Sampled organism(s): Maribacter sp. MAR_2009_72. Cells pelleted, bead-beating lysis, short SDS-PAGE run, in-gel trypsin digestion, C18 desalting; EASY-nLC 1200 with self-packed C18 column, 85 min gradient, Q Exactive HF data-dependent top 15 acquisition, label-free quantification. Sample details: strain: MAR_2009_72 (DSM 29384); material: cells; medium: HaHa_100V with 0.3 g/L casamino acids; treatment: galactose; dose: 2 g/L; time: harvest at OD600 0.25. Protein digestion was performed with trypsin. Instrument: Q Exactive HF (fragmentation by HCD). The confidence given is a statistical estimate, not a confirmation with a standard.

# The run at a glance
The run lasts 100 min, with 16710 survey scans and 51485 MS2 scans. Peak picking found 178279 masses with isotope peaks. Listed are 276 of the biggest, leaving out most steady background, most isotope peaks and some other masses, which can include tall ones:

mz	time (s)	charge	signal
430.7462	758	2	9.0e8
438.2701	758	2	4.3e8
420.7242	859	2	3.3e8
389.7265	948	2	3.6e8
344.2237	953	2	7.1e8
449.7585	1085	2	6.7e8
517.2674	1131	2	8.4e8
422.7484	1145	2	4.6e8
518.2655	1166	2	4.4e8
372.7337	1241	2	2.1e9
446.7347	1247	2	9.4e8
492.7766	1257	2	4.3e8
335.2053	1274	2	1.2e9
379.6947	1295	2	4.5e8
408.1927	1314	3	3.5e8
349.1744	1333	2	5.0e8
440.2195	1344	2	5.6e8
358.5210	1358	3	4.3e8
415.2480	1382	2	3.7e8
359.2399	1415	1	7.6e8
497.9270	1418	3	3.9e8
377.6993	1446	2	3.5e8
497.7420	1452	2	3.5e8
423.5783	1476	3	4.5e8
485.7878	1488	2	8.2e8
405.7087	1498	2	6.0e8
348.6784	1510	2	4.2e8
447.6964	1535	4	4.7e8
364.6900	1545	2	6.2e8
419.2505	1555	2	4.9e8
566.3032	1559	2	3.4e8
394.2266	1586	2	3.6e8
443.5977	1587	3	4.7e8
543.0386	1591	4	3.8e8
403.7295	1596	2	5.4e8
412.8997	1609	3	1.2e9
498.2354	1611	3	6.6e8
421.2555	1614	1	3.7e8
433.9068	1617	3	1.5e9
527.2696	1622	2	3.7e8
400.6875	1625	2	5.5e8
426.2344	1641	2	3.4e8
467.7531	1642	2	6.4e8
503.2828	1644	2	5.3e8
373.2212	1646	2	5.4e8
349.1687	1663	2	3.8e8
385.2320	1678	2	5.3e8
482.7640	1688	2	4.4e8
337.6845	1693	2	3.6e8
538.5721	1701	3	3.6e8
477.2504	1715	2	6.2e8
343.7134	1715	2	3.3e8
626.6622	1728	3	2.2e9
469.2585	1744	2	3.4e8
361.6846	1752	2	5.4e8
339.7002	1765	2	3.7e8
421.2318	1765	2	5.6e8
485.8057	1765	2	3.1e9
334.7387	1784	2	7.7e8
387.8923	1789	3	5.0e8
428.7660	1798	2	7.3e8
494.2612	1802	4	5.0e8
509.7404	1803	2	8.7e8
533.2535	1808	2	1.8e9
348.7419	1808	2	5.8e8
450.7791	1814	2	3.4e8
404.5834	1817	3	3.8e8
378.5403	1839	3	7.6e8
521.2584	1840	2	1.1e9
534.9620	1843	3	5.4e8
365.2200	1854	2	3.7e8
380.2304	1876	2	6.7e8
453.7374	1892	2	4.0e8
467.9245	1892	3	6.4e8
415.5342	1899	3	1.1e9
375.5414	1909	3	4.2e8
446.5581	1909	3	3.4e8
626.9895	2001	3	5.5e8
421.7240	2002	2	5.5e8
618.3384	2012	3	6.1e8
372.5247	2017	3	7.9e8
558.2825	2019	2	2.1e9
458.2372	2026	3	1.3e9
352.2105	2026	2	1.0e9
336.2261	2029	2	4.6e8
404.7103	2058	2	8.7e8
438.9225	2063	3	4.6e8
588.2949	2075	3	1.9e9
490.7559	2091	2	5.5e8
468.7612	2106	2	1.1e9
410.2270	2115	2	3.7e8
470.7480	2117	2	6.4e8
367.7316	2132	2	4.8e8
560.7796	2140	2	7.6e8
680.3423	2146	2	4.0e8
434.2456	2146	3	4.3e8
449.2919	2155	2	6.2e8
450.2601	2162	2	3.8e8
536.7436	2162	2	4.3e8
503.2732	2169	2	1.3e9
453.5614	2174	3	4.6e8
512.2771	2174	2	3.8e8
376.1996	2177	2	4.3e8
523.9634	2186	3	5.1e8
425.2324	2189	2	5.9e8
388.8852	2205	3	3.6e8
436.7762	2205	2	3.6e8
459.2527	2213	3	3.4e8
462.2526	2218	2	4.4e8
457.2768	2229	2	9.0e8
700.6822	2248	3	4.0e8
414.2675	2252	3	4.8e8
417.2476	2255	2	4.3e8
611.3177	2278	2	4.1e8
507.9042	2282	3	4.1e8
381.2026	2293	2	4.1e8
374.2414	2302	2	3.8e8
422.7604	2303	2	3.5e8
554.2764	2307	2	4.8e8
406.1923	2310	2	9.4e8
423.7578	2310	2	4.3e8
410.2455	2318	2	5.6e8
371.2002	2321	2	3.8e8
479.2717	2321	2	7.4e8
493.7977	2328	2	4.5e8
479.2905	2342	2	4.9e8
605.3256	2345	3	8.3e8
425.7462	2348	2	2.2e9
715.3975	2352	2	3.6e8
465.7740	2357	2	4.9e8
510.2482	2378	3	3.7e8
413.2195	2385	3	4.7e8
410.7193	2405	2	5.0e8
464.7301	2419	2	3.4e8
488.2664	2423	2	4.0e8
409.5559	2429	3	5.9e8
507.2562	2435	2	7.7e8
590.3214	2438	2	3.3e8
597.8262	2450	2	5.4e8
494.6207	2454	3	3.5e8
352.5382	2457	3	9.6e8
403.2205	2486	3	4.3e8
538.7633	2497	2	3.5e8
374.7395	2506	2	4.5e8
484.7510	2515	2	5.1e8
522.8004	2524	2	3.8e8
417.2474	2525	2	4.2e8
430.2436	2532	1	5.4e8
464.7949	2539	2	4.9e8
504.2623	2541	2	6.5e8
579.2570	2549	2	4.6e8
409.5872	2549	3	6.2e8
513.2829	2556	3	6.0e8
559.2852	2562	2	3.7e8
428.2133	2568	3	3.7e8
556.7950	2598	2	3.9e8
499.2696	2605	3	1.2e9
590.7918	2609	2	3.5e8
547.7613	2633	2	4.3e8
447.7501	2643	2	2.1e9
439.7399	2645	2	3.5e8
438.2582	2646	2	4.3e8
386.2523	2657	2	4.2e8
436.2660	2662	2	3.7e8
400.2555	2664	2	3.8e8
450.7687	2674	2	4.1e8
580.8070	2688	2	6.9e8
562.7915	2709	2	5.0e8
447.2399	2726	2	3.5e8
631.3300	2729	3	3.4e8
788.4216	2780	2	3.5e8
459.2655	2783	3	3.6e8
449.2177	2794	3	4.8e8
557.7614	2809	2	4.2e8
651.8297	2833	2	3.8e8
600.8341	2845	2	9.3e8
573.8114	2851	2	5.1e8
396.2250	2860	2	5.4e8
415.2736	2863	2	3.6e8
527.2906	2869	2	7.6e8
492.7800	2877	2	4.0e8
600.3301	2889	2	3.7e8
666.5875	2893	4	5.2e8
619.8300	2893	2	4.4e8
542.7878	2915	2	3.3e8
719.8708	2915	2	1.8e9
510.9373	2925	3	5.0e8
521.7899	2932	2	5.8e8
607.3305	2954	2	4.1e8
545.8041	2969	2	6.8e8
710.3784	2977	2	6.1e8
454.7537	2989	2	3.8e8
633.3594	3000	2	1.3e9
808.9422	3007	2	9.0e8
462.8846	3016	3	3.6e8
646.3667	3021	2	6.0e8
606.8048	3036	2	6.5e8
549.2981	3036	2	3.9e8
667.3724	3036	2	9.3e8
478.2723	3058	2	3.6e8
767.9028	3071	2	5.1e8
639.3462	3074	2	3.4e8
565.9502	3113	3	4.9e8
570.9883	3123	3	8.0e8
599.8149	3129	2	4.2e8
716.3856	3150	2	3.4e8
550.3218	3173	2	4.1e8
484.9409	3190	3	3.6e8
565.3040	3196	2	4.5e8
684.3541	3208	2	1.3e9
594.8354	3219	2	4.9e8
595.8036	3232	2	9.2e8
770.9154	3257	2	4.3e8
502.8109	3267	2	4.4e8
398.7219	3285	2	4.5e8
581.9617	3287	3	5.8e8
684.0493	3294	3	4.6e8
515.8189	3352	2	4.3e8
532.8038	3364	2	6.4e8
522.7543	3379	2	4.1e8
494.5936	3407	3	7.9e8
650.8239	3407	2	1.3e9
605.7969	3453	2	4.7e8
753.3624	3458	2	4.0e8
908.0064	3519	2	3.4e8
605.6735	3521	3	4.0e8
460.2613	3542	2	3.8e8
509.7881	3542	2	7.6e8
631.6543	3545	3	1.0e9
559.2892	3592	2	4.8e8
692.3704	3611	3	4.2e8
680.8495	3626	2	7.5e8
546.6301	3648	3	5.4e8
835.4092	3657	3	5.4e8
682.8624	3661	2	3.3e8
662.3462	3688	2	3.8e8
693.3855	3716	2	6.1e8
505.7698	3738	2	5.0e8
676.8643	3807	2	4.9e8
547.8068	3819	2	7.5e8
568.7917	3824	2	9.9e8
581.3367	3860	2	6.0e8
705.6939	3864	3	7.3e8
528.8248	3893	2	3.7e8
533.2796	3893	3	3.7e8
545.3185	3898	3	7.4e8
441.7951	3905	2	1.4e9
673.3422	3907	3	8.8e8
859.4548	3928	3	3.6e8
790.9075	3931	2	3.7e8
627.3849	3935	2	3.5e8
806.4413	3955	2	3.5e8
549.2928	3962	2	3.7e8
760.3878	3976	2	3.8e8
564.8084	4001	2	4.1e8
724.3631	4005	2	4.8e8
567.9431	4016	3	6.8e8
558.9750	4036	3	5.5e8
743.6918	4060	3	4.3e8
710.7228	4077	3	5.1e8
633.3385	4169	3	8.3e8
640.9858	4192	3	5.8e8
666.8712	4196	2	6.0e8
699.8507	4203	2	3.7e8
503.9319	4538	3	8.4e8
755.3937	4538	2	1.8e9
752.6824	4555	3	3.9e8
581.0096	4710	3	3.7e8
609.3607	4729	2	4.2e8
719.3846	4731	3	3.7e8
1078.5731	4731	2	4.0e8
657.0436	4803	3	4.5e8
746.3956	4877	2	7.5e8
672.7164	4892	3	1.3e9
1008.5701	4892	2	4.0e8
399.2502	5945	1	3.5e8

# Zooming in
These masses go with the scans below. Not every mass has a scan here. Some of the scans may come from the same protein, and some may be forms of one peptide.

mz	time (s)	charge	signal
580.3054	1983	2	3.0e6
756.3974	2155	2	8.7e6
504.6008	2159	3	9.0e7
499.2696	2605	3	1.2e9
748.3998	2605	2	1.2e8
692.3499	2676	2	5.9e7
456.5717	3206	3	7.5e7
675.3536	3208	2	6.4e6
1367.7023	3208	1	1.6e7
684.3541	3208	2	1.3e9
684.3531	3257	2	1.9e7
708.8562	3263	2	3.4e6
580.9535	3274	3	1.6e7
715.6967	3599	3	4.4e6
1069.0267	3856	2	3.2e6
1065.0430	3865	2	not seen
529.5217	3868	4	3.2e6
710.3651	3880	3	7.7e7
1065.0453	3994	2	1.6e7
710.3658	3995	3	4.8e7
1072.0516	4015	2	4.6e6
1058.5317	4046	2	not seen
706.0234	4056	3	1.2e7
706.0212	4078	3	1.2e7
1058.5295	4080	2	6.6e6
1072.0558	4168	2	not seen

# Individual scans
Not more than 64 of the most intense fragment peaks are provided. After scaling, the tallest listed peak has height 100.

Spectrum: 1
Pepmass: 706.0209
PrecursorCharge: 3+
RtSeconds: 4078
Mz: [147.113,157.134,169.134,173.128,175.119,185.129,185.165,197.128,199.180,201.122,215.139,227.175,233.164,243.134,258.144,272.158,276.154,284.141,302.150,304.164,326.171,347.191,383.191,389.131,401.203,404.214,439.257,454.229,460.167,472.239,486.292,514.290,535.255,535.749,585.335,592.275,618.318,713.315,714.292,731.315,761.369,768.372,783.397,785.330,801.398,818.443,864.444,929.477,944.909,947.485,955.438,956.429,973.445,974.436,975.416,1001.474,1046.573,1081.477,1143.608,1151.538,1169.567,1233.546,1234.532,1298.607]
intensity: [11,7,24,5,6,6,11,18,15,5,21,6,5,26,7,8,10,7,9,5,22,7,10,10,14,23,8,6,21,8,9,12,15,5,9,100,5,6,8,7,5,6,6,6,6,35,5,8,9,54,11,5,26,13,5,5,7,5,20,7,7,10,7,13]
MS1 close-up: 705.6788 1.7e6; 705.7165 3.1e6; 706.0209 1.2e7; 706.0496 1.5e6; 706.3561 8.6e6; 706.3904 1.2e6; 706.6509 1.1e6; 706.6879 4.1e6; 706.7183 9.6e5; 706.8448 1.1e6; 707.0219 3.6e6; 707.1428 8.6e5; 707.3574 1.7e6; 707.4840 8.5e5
Matched peaks:
147.113 → y1
157.134 → internal IA-CO
169.134 → internal PV-CO
185.129 → internal IA
197.128 → internal PV
199.180 → internal II-CO
215.139 → a2
227.175 → internal II
243.134 → b2
258.144 → y2-H2O
272.158 → internal TGI
276.154 → y2
302.150 → internal IGM
326.171 → b3-H2O
347.191 → y3
383.191 → b4-H2O
389.131 → internal N[+0.9840]TGD
401.203 → b4
404.214 → y4
439.257 → internal PVEI
486.292 → a5
514.290 → b5
535.255 → y5
592.275 → y6
801.398 → b8
818.443 → y8
929.477 → y9-H2O
947.485 → y9
955.438 → b10-H2O
973.445 → b10
1143.608 → y11
1169.567 → b12
1298.607 → b13
Sequences that fit:
#1 IETGIAN[+0.9840]TGDPVEIIGMGAEK [95%]

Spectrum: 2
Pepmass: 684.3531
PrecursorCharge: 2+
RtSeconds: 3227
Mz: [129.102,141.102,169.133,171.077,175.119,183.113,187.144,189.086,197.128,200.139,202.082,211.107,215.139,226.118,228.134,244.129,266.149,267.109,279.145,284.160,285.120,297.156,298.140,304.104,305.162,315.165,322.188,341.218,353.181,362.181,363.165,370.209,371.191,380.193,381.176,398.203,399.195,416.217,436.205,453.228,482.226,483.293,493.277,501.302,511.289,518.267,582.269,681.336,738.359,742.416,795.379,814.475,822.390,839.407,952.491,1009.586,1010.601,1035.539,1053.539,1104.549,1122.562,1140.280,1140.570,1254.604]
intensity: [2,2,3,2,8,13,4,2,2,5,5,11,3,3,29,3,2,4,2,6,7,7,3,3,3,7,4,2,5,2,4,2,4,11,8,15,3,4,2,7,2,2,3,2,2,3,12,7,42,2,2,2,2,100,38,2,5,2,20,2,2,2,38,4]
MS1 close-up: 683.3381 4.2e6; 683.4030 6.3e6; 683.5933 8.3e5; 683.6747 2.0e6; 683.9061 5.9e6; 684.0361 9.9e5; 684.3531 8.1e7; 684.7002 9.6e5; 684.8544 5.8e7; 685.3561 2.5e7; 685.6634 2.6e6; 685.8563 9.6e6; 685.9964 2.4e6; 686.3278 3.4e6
Matched peaks:
171.077 → internal ST-H2O
175.119 → y1
187.144 → internal TI-CO
189.086 → internal ST
197.128 → internal TI-H2O
200.139 → a2
202.082 → internal NS
211.107 → b2-NH3
215.139 → internal TI
228.134 → b2
297.156 → b3-H2O
298.140 → b3-NH3
305.162 → y2-NH3
315.165 → b3
322.188 → y2
398.203 → b4-H2O
416.217 → b4
436.205 → y3-NH3
453.228 → y3
511.289 → b5-H2O
518.267 → y9-H2O^2
582.269 → y4
681.336 → y5
738.359 → y6
839.407 → y7
952.491 → y8
1035.539 → y9-H2O
1053.539 → y9
1122.562 → y10-H2O
1140.570 → y10
1254.604 → y11
Sequences that fit:
#1 LNSTITGVEMFR [99%]

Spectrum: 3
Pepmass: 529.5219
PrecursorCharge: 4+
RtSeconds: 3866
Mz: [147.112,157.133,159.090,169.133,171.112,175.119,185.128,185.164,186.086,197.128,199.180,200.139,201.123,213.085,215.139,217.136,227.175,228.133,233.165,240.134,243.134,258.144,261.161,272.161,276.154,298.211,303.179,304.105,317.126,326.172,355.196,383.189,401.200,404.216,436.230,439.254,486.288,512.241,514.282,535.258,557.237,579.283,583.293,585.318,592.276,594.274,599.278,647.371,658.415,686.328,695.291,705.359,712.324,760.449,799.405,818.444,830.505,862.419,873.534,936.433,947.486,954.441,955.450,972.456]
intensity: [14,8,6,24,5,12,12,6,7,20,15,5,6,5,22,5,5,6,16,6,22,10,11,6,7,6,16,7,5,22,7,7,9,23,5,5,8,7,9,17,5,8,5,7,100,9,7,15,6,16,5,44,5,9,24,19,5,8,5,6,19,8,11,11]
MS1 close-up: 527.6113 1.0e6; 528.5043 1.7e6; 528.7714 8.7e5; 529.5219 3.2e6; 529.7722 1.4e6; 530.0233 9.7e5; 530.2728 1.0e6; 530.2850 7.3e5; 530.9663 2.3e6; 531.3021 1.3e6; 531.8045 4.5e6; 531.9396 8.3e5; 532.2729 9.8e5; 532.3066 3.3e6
Compared with scan 1, the neutral mass is about 0.98 Da lighter. Shared peaks include that scan's b5, y1, y2, y4, y5, y6, y8 and y9. Shifted by that mass: that scan's b10 to 972.456.
Matched peaks:
147.112 → y1
157.133 → internal IA-CO
169.133 → internal PV-CO
171.112 → internal GI
185.128 → internal IA
186.086 → internal AN
197.128 → internal PV
199.180 → internal II-CO
213.085 → internal DP
215.139 → a2
227.175 → internal II
243.134 → b2
258.144 → y2-H2O
272.161 → internal TGI
276.154 → y2
317.126 → internal GMGA
326.172 → b3-H2O
383.189 → b4-H2O
401.200 → b4
404.216 → y4
439.254 → internal PVEI
486.288 → a5
514.282 → b5
535.258 → y5
585.318 → b6
592.276 → y6
705.359 → y7
818.444 → y8
947.486 → y9
954.441 → b10-H2O
955.450 → b10-NH3
972.456 → b10
Sequences that fit:
#1 IETGIANTGDPVEIIGMGAEK [99%]

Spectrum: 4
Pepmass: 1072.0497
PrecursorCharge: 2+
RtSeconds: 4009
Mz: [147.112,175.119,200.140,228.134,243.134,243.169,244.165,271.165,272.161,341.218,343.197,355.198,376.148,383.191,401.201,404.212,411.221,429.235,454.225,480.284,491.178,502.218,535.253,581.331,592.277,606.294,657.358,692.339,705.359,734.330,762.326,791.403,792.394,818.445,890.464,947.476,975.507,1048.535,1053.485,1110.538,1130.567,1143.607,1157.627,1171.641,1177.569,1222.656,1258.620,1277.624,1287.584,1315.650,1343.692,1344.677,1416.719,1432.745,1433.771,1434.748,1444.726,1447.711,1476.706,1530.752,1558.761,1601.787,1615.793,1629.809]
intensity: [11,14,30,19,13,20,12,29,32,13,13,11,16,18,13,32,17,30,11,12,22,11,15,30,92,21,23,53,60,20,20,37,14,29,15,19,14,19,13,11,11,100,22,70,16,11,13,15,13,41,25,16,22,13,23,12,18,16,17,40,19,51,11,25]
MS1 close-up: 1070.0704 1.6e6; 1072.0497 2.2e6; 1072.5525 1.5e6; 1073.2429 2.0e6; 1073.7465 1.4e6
Matched peaks: none made
Sequences that fit: unknown

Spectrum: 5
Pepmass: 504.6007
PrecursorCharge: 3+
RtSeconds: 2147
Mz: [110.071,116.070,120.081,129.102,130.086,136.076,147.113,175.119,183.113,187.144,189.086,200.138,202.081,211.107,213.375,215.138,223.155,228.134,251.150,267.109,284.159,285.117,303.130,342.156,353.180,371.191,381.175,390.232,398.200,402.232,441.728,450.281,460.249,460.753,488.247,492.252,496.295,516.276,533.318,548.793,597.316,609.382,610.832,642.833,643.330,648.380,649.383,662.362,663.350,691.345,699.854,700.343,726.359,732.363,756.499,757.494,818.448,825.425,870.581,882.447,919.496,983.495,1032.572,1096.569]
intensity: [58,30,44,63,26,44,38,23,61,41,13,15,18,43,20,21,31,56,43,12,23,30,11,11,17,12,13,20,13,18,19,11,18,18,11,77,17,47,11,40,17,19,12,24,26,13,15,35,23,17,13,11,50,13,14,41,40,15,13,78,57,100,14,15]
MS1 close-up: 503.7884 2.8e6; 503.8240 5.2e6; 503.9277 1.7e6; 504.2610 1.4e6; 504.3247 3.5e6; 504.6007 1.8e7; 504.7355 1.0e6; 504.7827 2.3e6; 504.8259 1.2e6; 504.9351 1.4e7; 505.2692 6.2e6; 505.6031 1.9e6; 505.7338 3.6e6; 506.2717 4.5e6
Relative to scan 2, the neutral mass is about 144.09 Da heavier. The peaks in common include scan 2's b2. Shifted by that mass: scan 2's y3 to 597.316 (y4 here), y4 to 726.359 (y5 here), y5 to 825.425 (y6 here), y6 to 882.447 (y7 here), y7 to 983.495 (y8 here).
Matched peaks:
120.081 → immonium F
129.102 → y1-H2O
130.086 → y1-NH3
147.113 → y1
200.138 → a2
211.107 → b2-NH3
228.134 → b2
285.117 → internal NST-H2O
303.130 → internal NST
398.200 → b4-H2O
441.728 → y7^2
450.281 → y3
460.249 → y8-CH4SO^2
460.753 → y8-CH4SO^2 isotope
492.252 → y8^2
533.318 → y4-CH4SO
548.793 → y9^2
597.316 → y4
610.832 → y11-CH4SO^2
642.833 → y11^2
643.330 → y11^2 isotope
662.362 → y5-CH4SO
691.345 → y12-NH3^2
699.854 → y12^2
726.359 → y5
818.448 → y7-CH4SO
825.425 → y6
882.447 → y7
919.496 → y8-CH4SO
983.495 → y8
1096.569 → y9
Sequences that fit:
#1 LNSTITGVEM[+15.9949]FRK [99%]

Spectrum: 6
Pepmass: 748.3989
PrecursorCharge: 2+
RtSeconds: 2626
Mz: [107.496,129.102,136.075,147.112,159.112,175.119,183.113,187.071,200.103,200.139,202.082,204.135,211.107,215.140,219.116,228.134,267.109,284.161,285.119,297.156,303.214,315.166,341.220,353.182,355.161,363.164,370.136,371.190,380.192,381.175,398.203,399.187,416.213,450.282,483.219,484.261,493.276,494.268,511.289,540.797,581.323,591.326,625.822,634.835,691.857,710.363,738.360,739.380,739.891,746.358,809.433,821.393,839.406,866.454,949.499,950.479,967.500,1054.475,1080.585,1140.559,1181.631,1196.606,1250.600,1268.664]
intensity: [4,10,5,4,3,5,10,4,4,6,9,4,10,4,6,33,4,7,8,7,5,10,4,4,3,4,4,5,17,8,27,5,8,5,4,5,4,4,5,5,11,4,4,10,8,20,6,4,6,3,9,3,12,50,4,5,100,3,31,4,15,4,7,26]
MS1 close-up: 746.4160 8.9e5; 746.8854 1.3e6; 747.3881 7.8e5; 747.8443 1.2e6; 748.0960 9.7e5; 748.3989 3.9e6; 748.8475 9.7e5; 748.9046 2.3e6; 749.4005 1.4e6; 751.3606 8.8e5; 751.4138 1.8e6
Compared with scan 5, the neutral mass is about 16.00 Da lighter. The peaks in common include scan 5's b2, y1 and y3. Moved by the same mass: scan 5's y4 to 581.323, y5 to 710.363, y6 to 809.433, y7 to 866.454, y8 to 967.500.
Matched peaks:
129.102 → y1-H2O
147.112 → y1
200.139 → a2
202.082 → internal NS
211.107 → b2-NH3
215.140 → internal TI
228.134 → b2
297.156 → b3-H2O
303.214 → y2
315.166 → b3
398.203 → b4-H2O
399.187 → b4-NH3
416.213 → b4
450.282 → y3
511.289 → b5-H2O
540.797 → y9^2
581.323 → y4
591.326 → y10^2
634.835 → y11^2
691.857 → y12^2
710.363 → y5
739.891 → prec-NH3^2
809.433 → y6
866.454 → y7
949.499 → y8-H2O
950.479 → y8-NH3
967.500 → y8
1080.585 → y9
1181.631 → y10
1268.664 → y11
Sequences that fit:
#1 LNSTITGVEMFRK [99%]

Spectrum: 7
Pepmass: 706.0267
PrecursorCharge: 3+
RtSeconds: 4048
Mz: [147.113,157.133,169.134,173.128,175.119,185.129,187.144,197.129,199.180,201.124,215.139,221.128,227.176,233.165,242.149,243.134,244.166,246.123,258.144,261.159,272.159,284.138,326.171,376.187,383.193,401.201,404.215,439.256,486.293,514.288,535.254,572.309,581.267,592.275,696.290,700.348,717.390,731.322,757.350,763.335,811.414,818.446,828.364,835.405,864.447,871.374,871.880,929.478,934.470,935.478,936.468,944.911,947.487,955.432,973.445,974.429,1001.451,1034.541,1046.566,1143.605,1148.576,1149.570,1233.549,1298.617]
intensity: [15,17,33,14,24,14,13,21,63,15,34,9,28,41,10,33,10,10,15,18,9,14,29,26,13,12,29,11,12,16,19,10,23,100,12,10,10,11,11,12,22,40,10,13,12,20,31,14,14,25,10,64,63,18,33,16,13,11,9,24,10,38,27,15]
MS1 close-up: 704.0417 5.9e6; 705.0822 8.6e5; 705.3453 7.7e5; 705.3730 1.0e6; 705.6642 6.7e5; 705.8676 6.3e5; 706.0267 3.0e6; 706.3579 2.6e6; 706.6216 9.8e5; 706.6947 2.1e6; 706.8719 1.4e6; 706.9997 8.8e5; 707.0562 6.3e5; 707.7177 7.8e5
Same precursor as scan 1. Recurring here: scan 1's b13, y1, y4, y5, y6, y8, y9 and y11.
Matched peaks:
147.113 → y1
157.133 → internal IA-CO
169.134 → internal PV-CO
185.129 → internal IA
197.129 → internal PV
199.180 → internal II-CO
215.139 → a2
227.176 → internal II
242.149 → internal GIA
243.134 → b2
258.144 → y2-H2O
272.159 → internal TGI
326.171 → b3-H2O
383.193 → b4-H2O
401.201 → b4
404.215 → y4
439.256 → internal PVEI
486.293 → a5
514.288 → b5
535.254 → y5
572.309 → y11^2
592.275 → y6
700.348 → b7
757.350 → y15-H2O^2
818.446 → y8
929.478 → y9-H2O
947.487 → y9
955.432 → b10-H2O
973.445 → b10
1046.566 → y10
1143.605 → y11
1298.617 → b13
Sequences that fit:
#1 IETGIAN[+0.9840]TGDPVEIIGMGAEK [80%]
#2 IETGIANTGDPVEIIGMGAEK via the M+1 peak [5%]
The 1 Da shift has two readings: isotope or deamidation.

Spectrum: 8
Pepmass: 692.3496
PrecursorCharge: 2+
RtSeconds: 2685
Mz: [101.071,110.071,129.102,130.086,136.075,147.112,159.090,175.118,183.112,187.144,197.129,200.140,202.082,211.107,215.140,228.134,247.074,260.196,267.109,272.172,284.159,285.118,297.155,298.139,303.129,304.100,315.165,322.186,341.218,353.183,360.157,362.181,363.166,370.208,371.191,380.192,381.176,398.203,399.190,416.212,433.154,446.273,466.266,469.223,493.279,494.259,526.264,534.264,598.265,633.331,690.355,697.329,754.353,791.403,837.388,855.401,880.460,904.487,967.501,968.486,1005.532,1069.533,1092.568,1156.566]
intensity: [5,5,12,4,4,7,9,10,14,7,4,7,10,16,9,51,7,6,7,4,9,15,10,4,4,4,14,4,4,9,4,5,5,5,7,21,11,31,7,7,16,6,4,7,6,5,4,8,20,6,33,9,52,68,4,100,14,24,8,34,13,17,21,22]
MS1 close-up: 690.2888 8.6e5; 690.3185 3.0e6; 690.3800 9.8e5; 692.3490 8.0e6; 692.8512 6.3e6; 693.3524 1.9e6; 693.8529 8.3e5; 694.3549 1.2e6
Compared with scan 2, the neutral mass is about 15.99 Da heavier. Recurring here: that scan's b2, b3, b4, y1 and y2. Shifted by that mass: that scan's y3 to 469.223, y4 to 598.265, y5 to 697.329, y6 to 754.353, y7 to 855.401.
Matched peaks:
175.118 → y1
187.144 → internal TI-CO
197.129 → internal TI-H2O
200.140 → a2
202.082 → internal NS
211.107 → b2-NH3
215.140 → internal TI
228.134 → b2
285.118 → internal NST-H2O
297.155 → b3-H2O
298.139 → b3-NH3
303.129 → internal NST
315.165 → b3
322.186 → y2
398.203 → b4-H2O
399.190 → b4-NH3
416.212 → b4
469.223 → y3
526.264 → y9-H2O^2
534.264 → y4-CH4SO
598.265 → y4
633.331 → y5-CH4SO
690.355 → y6-CH4SO
697.329 → y5
754.353 → y6
791.403 → y7-CH4SO
837.388 → y7-H2O
855.401 → y7
904.487 → y8-CH4SO
968.486 → y8
1005.532 → y9-CH4SO
1069.533 → y9
1092.568 → y10-CH4SO
1156.566 → y10
Sequences that fit:
#1 LNSTITGVEM[+15.9949]FR [99%]

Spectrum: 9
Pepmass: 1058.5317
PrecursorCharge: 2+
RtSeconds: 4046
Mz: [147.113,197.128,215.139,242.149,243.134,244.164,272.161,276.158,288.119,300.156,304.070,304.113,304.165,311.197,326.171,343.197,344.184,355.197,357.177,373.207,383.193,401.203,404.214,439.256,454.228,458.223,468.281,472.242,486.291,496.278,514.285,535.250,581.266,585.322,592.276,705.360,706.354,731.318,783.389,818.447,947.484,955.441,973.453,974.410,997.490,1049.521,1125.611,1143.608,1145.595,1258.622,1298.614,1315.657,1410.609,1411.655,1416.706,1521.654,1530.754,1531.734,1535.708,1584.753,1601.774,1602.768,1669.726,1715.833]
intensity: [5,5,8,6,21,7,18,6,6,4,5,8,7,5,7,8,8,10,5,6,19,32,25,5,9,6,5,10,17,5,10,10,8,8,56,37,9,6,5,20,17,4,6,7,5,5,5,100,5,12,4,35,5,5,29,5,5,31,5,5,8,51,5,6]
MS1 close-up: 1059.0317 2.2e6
Same neutral mass as scan 1, in a different charge state. Recurring here: that scan's y1, y2, y4, y5, y6, y8, y9 and y11.
Matched peaks:
147.113 → y1
197.128 → internal PV
215.139 → a2
242.149 → internal GIA
243.134 → b2
272.161 → internal TGI
276.158 → y2
288.119 → internal ETG
300.156 → internal IAN[+0.9840]
326.171 → b3-H2O
343.197 → internal TGIA
344.184 → b3
357.177 → internal GIAN[+0.9840]
373.207 → a4
383.193 → b4-H2O
401.203 → b4
404.214 → y4
439.256 → internal PVEI
486.291 → a5
496.278 → b5-H2O
514.285 → b5
535.250 → y5
585.322 → b6
592.276 → y6
705.360 → y7
783.389 → b8-H2O
818.447 → y8
947.484 → y9
955.441 → b10-H2O
973.453 → b10
1049.521 → prec-H2O^2
1125.611 → y11-H2O
1143.608 → y11
1258.622 → y12
1298.614 → b13
1315.657 → y13
1416.706 → y14
1531.734 → y15
1584.753 → y16-H2O
1602.768 → y16
1715.833 → y17
Sequences that fit:
#1 IETGIAN[+0.9840]TGDPVEIIGMGAEK [99%]

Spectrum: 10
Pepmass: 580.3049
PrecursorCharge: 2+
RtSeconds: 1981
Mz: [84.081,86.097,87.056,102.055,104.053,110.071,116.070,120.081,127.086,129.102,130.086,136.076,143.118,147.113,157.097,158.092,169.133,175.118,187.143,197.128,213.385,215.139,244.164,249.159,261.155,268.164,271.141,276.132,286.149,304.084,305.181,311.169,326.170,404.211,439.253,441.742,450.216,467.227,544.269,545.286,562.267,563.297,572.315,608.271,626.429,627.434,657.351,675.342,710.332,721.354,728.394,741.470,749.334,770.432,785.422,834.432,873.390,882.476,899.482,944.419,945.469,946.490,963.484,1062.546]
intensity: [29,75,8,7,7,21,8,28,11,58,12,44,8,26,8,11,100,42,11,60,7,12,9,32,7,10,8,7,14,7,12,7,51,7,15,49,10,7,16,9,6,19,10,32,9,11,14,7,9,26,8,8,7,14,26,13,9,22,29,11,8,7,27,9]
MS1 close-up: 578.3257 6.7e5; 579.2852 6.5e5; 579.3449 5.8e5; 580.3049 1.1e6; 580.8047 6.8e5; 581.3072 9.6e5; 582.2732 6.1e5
Matched peaks:
84.081 → immonium K-NH3
86.097 → immonium L/I
102.055 → immonium E
104.053 → immonium M
129.102 → y1-H2O
130.086 → y1-NH3
147.113 → y1
169.133 → a2
197.128 → b2
276.132 → y5^2
326.170 → b3
404.211 → y4
439.253 → b4
544.269 → y6-CH4SO
608.271 → y6
721.354 → y7
834.432 → y8
899.482 → y9-CH4SO
945.469 → y9-H2O
963.484 → y9
1062.546 → y10
Sequences that fit:
#1 PVEIIGM[+15.9949]GAEK [99%]

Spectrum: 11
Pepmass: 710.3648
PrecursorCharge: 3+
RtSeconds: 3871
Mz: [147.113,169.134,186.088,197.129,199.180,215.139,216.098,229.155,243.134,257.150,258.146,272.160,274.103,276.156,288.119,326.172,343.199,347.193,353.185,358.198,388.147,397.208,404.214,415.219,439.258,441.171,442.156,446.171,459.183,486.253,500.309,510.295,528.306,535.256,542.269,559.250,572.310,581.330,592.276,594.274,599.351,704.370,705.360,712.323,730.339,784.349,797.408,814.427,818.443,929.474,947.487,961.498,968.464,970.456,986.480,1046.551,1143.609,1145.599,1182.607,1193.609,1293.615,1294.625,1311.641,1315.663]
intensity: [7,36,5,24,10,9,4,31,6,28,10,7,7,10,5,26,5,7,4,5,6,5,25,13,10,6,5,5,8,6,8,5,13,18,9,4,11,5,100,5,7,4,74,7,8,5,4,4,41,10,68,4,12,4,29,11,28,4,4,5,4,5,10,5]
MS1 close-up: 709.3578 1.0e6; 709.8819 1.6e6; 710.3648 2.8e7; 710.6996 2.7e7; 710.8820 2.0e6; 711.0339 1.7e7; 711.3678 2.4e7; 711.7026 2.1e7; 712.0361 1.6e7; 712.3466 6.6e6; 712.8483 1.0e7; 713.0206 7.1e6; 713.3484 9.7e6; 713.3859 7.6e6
Relative to scan 3, the neutral mass is about 14.01 Da heavier. Recurring here: that scan's y1, y2, y4, y5, y6, y7, y8 and y9. Shifted by that mass: scan 3's b2 to 257.150, b4 to 415.219, b5 to 528.306, b10 to 986.480.
Matched peaks:
147.113 → y1
169.134 → internal PV-CO
186.088 → internal AN
197.129 → internal PV
215.139 → internal EI-CO
216.098 → internal NT
229.155 → a2
243.134 → internal EI
257.150 → b2
258.146 → y2-H2O
272.160 → internal TGI
274.103 → internal TGD
276.156 → y2
326.172 → internal PVE
343.199 → internal TGIA
347.193 → y3
353.185 → y7^2
358.198 → b3
388.147 → internal NTGD
397.208 → b4-H2O
404.214 → y4
415.219 → b4
439.258 → internal PVEI
500.309 → a5
510.295 → b5-H2O
528.306 → b5
535.256 → y5
572.310 → y11^2
581.330 → b6-H2O
592.276 → y6
705.360 → y7
797.408 → b8-NH3
814.427 → b8
818.443 → y8
929.474 → y9-H2O
947.487 → y9
968.464 → b10-H2O
986.480 → b10
1046.551 → y10
1143.609 → y11
1182.607 → b12
1294.625 → b13-NH3
1311.641 → b13
1315.663 → y13
Sequences that fit:
#1 IE[+14.0157]TGIANTGDPVEIIGMGAEK [85%]

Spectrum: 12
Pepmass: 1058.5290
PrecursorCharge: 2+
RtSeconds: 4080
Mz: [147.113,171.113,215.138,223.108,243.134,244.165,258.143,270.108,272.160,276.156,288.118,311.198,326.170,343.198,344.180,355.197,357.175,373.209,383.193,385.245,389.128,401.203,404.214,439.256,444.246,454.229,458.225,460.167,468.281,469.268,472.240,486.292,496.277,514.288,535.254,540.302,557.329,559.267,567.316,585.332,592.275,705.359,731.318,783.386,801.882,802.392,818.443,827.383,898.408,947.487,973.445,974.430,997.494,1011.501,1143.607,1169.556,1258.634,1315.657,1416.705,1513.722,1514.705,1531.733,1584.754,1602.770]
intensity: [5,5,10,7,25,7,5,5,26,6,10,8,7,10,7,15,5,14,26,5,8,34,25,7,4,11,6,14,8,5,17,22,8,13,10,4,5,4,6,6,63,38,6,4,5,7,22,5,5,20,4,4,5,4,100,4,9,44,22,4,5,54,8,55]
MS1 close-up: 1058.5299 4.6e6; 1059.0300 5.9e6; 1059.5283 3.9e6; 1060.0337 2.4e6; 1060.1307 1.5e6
The same neutral mass as scan 1, in a different charge state and at about the same time. The peaks in common include scan 1's y1, y2, y4, y5, y6, y8, y9 and y11.
Matched peaks:
147.113 → y1
171.113 → internal GI
215.138 → a2
243.134 → b2
258.143 → y2-H2O
270.108 → internal GDP
272.160 → internal TGI
276.156 → y2
288.118 → internal ETG
326.170 → b3-H2O
343.198 → internal TGIA
344.180 → b3
357.175 → internal GIAN[+0.9840]
373.209 → a4
383.193 → b4-H2O
389.128 → internal N[+0.9840]TGD
401.203 → b4
404.214 → y4
439.256 → internal PVEI
486.292 → a5
496.277 → b5-H2O
514.288 → b5
535.254 → y5
567.316 → b6-H2O
592.275 → y6
705.359 → y7
783.386 → b8-H2O
801.882 → y16^2
818.443 → y8
947.487 → y9
973.445 → b10
1143.607 → y11
1258.634 → y12
1315.657 → y13
1416.705 → y14
1513.722 → y15-H2O
1514.705 → y15-NH3
1531.733 → y15
1584.754 → y16-H2O
1602.770 → y16
Sequences that fit:
#1 IETGIAN[+0.9840]TGDPVEIIGMGAEK [99%]

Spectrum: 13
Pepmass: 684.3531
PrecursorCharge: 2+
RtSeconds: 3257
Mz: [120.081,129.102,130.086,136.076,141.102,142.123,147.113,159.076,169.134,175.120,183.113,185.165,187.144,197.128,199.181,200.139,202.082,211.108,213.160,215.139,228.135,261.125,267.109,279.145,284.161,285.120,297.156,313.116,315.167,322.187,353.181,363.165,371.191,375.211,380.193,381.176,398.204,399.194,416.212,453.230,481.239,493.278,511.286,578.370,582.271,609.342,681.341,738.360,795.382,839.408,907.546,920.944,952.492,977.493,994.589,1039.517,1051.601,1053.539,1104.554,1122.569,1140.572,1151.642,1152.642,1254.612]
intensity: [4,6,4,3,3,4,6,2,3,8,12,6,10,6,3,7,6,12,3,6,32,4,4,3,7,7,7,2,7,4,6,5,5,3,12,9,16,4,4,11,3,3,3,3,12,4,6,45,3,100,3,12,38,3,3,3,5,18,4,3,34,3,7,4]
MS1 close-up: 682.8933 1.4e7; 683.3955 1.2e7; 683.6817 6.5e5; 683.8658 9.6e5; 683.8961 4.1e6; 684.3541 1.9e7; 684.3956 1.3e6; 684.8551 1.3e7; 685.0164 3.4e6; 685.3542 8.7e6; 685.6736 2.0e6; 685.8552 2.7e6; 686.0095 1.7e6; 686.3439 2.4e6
Same precursor as scan 2. Recurring here: scan 2's y4, y5, y6, y7, y8, y9, y10 and y11.
Matched peaks:
120.081 → immonium F
159.076 → internal TG
175.120 → y1
187.144 → internal TI-CO
197.128 → internal TI-H2O
200.139 → a2
202.082 → internal NS
211.108 → b2-NH3
215.139 → internal TI
228.135 → b2
297.156 → b3-H2O
315.167 → b3
322.187 → y2
398.204 → b4-H2O
416.212 → b4
453.230 → y3
511.286 → b5-H2O
582.271 → y4
681.341 → y5
738.360 → y6
839.408 → y7
952.492 → y8
1053.539 → y9
1122.569 → y10-H2O
1140.572 → y10
1254.612 → y11
Sequences that fit:
#1 LNSTITGVEMFR [99%]

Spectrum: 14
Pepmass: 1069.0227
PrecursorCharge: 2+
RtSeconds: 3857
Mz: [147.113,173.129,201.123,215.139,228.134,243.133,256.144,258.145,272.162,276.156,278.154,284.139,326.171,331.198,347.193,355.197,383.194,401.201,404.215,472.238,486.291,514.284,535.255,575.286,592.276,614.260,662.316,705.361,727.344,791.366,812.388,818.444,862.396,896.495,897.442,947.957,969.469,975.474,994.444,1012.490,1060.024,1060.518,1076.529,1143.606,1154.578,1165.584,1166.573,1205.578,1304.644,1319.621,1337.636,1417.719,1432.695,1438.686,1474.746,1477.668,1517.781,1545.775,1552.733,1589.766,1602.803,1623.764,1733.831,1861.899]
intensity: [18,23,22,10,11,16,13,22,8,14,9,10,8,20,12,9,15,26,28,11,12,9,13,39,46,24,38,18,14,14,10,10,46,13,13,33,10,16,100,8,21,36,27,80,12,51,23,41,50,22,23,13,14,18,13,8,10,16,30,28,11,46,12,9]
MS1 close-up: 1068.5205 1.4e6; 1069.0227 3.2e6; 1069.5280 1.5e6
Compared with scan 3, this peptide measures about 21.97 Da heavier. The peaks in common include scan 3's b5, y1, y2, y4, y5, y6, y7 and y8. Moved by the same mass: that scan's b10 to 994.444.
Matched peaks:
147.113 → y1
215.139 → a2
243.133 → b2
258.145 → y2-H2O
272.162 → internal TGI
276.156 → y2
326.171 → b3-H2O
347.193 → y3
383.194 → b4-H2O
401.201 → b4
404.215 → y4
486.291 → a5
514.284 → b5
535.255 → y5
592.276 → y6
705.361 → y7
812.388 → y16^2
818.444 → y8
897.442 → y18^2
947.957 → y19^2
994.444 → b10
1012.490 → y20^2
1060.024 → prec-H2O^2
1060.518 → prec-NH3^2
1143.606 → y11
1319.621 → b13
1337.636 → y13
1432.695 → b14
1438.686 → y14
1517.781 → a15
1545.775 → b15
1552.733 → y15
1602.803 → b16
1623.764 → y16
1733.831 → b17
1861.899 → b19
Sequences that fit:
#1 IETGIANTGDPVEIIGMGAEK plus a sodium ion in place of a proton (+21.982 Da), site not determined [90%]

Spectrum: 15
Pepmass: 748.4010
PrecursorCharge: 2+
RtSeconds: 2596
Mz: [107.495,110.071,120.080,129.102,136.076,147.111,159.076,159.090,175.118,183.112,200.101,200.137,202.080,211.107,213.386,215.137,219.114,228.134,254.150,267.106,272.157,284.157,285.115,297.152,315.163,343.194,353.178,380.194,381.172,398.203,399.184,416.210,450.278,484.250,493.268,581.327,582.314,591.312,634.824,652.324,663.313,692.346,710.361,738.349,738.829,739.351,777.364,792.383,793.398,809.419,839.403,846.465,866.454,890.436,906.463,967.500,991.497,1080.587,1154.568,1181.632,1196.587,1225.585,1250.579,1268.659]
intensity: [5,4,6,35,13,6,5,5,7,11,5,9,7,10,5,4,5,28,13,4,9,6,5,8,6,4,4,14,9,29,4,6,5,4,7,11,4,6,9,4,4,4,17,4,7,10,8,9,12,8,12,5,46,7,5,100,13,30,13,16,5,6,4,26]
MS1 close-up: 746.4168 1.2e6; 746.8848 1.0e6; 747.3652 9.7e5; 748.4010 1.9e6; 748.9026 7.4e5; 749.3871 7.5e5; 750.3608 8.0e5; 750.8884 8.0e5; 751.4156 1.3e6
Same precursor as scan 6. Shared peaks include scan 6's y6, y7, y8, y9, y10, y10^2, y11 and y11^2.
Matched peaks:
120.080 → immonium F
129.102 → y1-H2O
147.111 → y1
159.076 → internal TG
200.137 → a2
202.080 → internal NS
211.107 → b2-NH3
215.137 → internal TI
228.134 → b2
254.150 → internal ITG-H2O
272.157 → internal ITG
297.152 → b3-H2O
315.163 → b3
398.203 → b4-H2O
399.184 → b4-NH3
416.210 → b4
450.278 → y3
484.250 → y8^2
581.327 → y4
582.314 → y10-H2O^2
591.312 → y10^2
634.824 → y11^2
692.346 → y5-H2O
710.361 → y5
809.419 → y6
866.454 → y7
967.500 → y8
1080.587 → y9
1181.632 → y10
1268.659 → y11
Sequences that fit:
#1 LNSTITGVEMFRK [99%]

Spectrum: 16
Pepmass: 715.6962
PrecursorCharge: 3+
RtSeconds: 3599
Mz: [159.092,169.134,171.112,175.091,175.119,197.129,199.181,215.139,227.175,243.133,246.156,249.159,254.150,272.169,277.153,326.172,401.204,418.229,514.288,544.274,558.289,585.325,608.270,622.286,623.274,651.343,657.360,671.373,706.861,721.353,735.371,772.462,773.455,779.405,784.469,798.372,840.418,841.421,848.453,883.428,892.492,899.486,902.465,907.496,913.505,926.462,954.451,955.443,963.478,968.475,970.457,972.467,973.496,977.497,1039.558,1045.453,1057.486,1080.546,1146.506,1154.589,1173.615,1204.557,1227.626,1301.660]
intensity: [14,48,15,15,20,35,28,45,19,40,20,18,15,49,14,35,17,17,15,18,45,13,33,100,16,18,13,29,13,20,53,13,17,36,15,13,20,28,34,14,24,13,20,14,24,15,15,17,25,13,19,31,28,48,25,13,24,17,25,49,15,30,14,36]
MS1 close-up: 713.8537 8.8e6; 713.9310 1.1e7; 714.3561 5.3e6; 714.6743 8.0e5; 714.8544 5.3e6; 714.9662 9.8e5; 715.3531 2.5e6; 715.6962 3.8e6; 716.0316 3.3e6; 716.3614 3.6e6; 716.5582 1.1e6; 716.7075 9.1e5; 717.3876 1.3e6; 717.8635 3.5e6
Relative to scan 3, the neutral mass is about 30.01 Da heavier. The peaks in common include scan 3's b2, b4, b5, b6 and b10. Moved by the same mass: that scan's y6 to 622.286, y7 to 735.371, y8 to 848.453, y9 to 977.497.
Matched peaks:
215.139 → a2
243.133 → b2
326.172 → b3-H2O
401.204 → b4
418.229 → y4
514.288 → b5
558.289 → y6-CH4SO
585.325 → b6
622.286 → y6
671.373 → y7-CH4SO
735.371 → y7
840.418 → b9-NH3
848.453 → y8
913.505 → y9-CH4SO
954.451 → b10-H2O
955.443 → b10-NH3
972.467 → b10
977.497 → y9
1173.615 → y11
Sequences that fit:
#1 IETGIANTGDPVEIIGM[+15.9949]GAE[+14.0157]K [85%]

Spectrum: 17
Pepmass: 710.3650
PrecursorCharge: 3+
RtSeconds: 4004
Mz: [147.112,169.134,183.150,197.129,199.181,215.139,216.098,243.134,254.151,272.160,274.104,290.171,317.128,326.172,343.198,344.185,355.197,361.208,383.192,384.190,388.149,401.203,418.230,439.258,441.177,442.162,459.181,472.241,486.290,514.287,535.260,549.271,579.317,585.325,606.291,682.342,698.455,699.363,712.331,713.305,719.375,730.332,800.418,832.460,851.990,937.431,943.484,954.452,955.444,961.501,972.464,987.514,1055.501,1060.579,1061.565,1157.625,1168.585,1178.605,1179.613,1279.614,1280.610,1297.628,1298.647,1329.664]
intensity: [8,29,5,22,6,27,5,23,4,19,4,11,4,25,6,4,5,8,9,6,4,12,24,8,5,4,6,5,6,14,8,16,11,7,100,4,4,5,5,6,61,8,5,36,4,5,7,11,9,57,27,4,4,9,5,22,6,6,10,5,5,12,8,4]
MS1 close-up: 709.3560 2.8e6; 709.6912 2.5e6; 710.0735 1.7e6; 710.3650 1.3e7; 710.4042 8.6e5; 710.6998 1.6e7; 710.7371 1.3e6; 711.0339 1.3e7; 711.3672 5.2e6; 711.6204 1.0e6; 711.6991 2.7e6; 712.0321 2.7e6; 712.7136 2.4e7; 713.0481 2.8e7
Against scan 3, this peptide measures about 14.01 Da heavier. Recurring here: that scan's b2, b4, b5, b6, b10 and y1. Shifted by that mass: that scan's y2 to 290.171, y4 to 418.230, y5 to 549.271, y6 to 606.291, y7 to 719.375.
Matched peaks:
147.112 → y1
169.134 → internal PV-CO
197.129 → internal PV
215.139 → a2
216.098 → internal NT
243.134 → b2
272.160 → y2-H2O
274.104 → internal TGD
290.171 → y2
317.128 → internal GMGA
326.172 → b3-H2O
343.198 → y3-H2O
344.185 → b3
361.208 → y3
383.192 → b4-H2O
388.149 → internal NTGD
401.203 → b4
418.230 → y4
439.258 → internal PVEI
486.290 → a5
514.287 → b5
549.271 → y5
579.317 → y11^2
585.325 → b6
606.291 → y6
682.342 → b7-NH3
699.363 → b7
719.375 → y7
800.418 → b8
832.460 → y8
943.484 → y9-H2O
954.452 → b10-H2O
955.444 → b10-NH3
961.501 → y9
972.464 → b10
1060.579 → y10
1157.625 → y11
1168.585 → b12
1279.614 → b13-H2O
1280.610 → b13-NH3
1297.628 → b13
1329.664 → y13
Sequences that fit:
#1 IETGIANTGDPVEIIGMGAE[+14.0157]K [90%]

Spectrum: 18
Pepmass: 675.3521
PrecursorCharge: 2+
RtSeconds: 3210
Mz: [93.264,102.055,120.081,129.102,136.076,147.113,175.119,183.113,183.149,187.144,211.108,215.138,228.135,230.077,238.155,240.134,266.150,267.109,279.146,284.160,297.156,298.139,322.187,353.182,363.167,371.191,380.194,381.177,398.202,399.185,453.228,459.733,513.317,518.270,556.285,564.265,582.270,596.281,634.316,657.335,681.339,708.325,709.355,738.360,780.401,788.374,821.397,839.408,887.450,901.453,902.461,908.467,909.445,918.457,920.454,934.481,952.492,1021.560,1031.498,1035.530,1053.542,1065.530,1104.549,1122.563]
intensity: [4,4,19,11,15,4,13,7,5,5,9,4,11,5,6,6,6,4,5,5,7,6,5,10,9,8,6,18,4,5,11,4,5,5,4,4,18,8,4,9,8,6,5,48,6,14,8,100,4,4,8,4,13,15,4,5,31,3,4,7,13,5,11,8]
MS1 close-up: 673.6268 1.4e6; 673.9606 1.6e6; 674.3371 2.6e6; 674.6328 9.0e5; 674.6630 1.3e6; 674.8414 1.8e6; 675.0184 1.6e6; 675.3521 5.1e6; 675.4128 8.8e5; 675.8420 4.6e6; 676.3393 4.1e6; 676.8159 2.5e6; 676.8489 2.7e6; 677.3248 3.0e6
Relative to scan 2, the neutral mass is about 18.00 Da lighter. Shared peaks include that scan's y2, y3, y4, y5, y6, y7, y8 and y9. Shifted by that mass: scan 2's b3 to 297.156, y10 to 1122.563.
Matched peaks:
102.055 → immonium E
120.081 → immonium F
175.119 → y1
187.144 → internal TI-CO
211.108 → b2-NH3
215.138 → internal TI
228.135 → b2
266.150 → internal S[-18.0106]TI-H2O
279.146 → b3-H2O
284.160 → internal S[-18.0106]TI
297.156 → b3
322.187 → y2
380.194 → b4-H2O
381.177 → b4-NH3
398.202 → b4
453.228 → y3
518.270 → y9-H2O^2
564.265 → y4-H2O
582.270 → y4
681.339 → y5
738.360 → y6
821.397 → y7-H2O
839.408 → y7
934.481 → y8-H2O
952.492 → y8
1035.530 → y9-H2O
1053.542 → y9
1104.549 → y10-H2O
1122.563 → y10
Sequences that fit:
#1 LNS[-18.0106]TITGVEMFR [80%]
#2 LNST[-18.0106]ITGVEMFR [5%]
The site of the modification is ambiguous.

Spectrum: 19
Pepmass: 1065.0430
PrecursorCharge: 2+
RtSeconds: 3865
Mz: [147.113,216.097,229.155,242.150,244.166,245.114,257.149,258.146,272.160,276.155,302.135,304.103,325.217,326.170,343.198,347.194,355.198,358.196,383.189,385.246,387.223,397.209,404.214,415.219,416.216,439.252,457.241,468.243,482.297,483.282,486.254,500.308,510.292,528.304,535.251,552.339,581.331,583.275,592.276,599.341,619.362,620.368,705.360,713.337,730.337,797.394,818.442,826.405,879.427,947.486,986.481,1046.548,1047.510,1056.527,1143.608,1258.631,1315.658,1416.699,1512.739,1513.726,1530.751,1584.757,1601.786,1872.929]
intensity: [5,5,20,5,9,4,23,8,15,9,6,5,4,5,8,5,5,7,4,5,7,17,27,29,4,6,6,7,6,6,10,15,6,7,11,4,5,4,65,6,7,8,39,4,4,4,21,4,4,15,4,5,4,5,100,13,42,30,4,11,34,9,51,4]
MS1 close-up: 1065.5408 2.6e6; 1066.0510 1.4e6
The same neutral mass as scan 11, in a different charge state and at about the same time. Shared peaks include that scan's y5, y6, y7, y8, y9, y10, y11 and y13.
Matched peaks:
147.113 → y1
216.097 → internal NT
229.155 → a2
242.150 → internal GIA
245.114 → internal E[+14.0157]T
257.149 → b2
258.146 → y2-H2O
272.160 → internal TGI
276.155 → y2
302.135 → internal E[+14.0157]TG
326.170 → internal PVE
343.198 → internal TGIA
347.194 → y3
358.196 → b3
387.223 → a4
397.209 → b4-H2O
404.214 → y4
415.219 → b4
439.252 → internal PVEI
500.308 → a5
510.292 → b5-H2O
528.304 → b5
535.251 → y5
552.339 → internal PVEII
581.331 → b6-H2O
592.276 → y6
599.341 → b6
705.360 → y7
797.394 → b8-NH3
818.442 → y8
947.486 → y9
986.481 → b10
1046.548 → y10
1056.527 → prec-NH3^2
1143.608 → y11
1258.631 → y12
1315.658 → y13
1416.699 → y14
1512.739 → y15-H2O
1513.726 → y15-NH3
1530.751 → y15
1584.757 → y16-NH3
1601.786 → y16
1872.929 → y19
Sequences that fit:
#1 IE[+14.0157]TGIANTGDPVEIIGMGAEK [90%]

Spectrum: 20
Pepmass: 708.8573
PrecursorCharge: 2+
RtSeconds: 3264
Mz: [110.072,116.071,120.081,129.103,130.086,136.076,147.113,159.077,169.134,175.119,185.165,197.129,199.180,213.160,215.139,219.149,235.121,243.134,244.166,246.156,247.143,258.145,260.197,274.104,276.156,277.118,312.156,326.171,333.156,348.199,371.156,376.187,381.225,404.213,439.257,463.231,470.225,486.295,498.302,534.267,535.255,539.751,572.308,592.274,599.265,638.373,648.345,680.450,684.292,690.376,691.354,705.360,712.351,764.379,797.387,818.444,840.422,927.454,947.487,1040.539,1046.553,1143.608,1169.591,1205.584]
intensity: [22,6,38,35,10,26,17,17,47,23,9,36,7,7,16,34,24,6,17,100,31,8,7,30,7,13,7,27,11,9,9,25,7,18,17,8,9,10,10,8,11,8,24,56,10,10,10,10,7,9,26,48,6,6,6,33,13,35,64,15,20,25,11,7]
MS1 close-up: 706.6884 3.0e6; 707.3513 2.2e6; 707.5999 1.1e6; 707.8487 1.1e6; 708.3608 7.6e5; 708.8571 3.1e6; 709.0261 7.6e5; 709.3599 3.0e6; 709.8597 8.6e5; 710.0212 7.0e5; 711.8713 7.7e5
Compared with scan 3, the neutral mass is about 698.36 Da lighter. Shared peaks include that scan's y1, y2, y4, y5, y6, y7, y8 and y9. Shifted by that mass: scan 3's b10 to 274.104 (b3 here).
Matched peaks:
129.103 → y1-H2O
130.086 → y1-NH3
147.113 → y1
159.077 → b2
258.145 → y2-H2O
274.104 → b3
276.156 → y2
312.156 → internal DPV
326.171 → internal PVE
371.156 → b4
404.213 → y4
439.257 → internal PVEI
470.225 → b5
535.255 → y5
572.308 → y11^2
592.274 → y6
599.265 → b6
705.360 → y7
712.351 → b7
818.444 → y8
947.487 → y9
1046.553 → y10
1143.608 → y11
Sequences that fit:
#1 TGDPVEIIGMGAEK [99%]

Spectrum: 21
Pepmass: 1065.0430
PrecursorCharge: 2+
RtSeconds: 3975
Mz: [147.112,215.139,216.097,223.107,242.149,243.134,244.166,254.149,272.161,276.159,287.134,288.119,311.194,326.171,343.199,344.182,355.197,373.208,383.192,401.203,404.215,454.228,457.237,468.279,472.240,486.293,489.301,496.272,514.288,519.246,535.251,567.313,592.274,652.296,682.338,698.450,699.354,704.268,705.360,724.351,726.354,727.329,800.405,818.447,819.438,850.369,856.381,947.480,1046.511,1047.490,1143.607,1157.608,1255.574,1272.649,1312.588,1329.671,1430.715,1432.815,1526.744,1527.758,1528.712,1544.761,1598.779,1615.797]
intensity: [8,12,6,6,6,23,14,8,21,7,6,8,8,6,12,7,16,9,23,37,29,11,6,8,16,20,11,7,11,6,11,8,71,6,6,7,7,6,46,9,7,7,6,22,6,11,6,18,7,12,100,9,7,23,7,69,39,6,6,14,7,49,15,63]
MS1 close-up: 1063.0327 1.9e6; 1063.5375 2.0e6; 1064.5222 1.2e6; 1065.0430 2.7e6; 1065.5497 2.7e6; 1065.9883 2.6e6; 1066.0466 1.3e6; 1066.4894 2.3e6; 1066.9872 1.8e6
Matched peaks: none made
Sequences that fit: no confident match

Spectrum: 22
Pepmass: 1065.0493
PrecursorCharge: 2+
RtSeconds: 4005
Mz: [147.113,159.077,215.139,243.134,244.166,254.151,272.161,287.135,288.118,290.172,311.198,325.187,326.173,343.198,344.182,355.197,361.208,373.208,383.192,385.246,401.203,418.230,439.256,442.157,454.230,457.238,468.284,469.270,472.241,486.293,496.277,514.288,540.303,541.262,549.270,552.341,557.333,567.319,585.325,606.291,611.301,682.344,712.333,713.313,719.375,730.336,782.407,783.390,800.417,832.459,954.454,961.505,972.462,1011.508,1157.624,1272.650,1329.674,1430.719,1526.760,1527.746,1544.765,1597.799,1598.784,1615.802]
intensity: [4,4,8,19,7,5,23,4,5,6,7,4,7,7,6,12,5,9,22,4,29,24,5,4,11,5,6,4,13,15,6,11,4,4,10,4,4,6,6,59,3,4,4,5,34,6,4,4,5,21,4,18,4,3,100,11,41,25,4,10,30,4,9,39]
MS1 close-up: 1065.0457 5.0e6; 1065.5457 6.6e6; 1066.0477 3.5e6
The same neutral mass as scan 17, in a different charge state and at about the same time. Recurring here: that scan's y4, y5, y6, y7, y8, y9, y11 and y13.
Matched peaks:
147.113 → y1
159.077 → internal TG
215.139 → a2
243.134 → b2
272.161 → y2-H2O
287.135 → internal ANT
288.118 → internal ETG
290.172 → y2
326.173 → b3-H2O
343.198 → y3-H2O
344.182 → b3
361.208 → y3
373.208 → a4
383.192 → b4-H2O
401.203 → b4
418.230 → y4
439.256 → internal PVEI
486.293 → a5
496.277 → b5-H2O
514.288 → b5
549.270 → y5
552.341 → internal PVEII
557.333 → a6
567.319 → b6-H2O
585.325 → b6
606.291 → y6
682.344 → b7-NH3
719.375 → y7
782.407 → b8-H2O
783.390 → b8-NH3
800.417 → b8
832.459 → y8
954.454 → b10-H2O
961.505 → y9
972.462 → b10
1157.624 → y11
1272.650 → y12
1329.674 → y13
1430.719 → y14
1526.760 → y15-H2O
1527.746 → y15-NH3
1544.765 → y15
1597.799 → y16-H2O
1598.784 → y16-NH3
1615.802 → y16
Sequences that fit:
#1 IETGIANTGDPVEIIGMGAE[+14.0157]K [90%]

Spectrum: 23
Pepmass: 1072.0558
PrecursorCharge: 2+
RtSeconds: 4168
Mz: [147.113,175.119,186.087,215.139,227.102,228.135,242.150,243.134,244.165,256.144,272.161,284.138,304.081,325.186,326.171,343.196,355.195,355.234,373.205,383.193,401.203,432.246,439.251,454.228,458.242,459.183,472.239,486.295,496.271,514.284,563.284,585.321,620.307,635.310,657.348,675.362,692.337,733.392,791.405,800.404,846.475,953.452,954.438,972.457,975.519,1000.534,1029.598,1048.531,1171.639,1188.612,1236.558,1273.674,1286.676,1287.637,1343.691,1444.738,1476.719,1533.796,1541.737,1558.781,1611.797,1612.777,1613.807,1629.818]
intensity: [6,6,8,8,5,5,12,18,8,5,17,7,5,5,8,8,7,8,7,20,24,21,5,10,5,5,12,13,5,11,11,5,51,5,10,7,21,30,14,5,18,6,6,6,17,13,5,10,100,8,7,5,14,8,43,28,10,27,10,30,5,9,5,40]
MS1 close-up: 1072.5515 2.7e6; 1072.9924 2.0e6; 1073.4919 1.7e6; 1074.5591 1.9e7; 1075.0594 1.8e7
Matched peaks: none made
Sequences that fit: no confident match

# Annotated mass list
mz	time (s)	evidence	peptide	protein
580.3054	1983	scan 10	PVEIIGM[+15.9949]GAEK	tuf
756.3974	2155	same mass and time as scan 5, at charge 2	LNSTITGVEM[+15.9949]FRK	tuf
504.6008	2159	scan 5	LNSTITGVEM[+15.9949]FRK	tuf
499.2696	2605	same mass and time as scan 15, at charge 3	LNSTITGVEMFRK	tuf
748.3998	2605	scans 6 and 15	LNSTITGVEMFRK	tuf
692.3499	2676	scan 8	LNSTITGVEM[+15.9949]FR	tuf
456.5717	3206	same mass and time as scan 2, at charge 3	LNSTITGVEMFR	tuf
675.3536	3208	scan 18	LNS[-18.0106]TITGVEMFR (site uncertain)	tuf
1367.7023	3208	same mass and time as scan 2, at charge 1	LNSTITGVEMFR	tuf
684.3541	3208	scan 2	LNSTITGVEMFR	tuf
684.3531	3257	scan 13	LNSTITGVEMFR	tuf
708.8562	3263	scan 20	TGDPVEIIGMGAEK	tuf
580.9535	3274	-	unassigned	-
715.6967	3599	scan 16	IETGIANTGDPVEIIGM[+15.9949]GAE[+14.0157]K	tuf
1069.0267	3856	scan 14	IETGIANTGDPVEIIGMGAEK, carrying a sodium ion in place of a proton (+21.982 Da) at an undetermined site	tuf
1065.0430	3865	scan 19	IE[+14.0157]TGIANTGDPVEIIGMGAEK	tuf
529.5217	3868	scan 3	IETGIANTGDPVEIIGMGAEK	tuf
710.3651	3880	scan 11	IE[+14.0157]TGIANTGDPVEIIGMGAEK	tuf
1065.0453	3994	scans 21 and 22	IETGIANTGDPVEIIGMGAE[+14.0157]K	tuf
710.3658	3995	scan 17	IETGIANTGDPVEIIGMGAE[+14.0157]K	tuf
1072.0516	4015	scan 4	unassigned	-
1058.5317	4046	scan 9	IETGIAN[+0.9840]TGDPVEIIGMGAEK	tuf
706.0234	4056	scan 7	IETGIAN[+0.9840]TGDPVEIIGMGAEK (uncertain)	tuf
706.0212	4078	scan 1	IETGIAN[+0.9840]TGDPVEIIGMGAEK	tuf
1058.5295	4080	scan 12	IETGIAN[+0.9840]TGDPVEIIGMGAEK	tuf
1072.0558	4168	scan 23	unassigned	-

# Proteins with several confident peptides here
- Scans 1, 2, 3, 5, 6, 7, 8, 9, 10, 11, 12, 13, 14, 15, 16, 17, 18, 19, 20 and 22: 5 peptides of Elongation factor Tu (tuf, A0A1H4J9K4, Maribacter dokdonensis). These scans cover residues 232-265 of its 395 residues.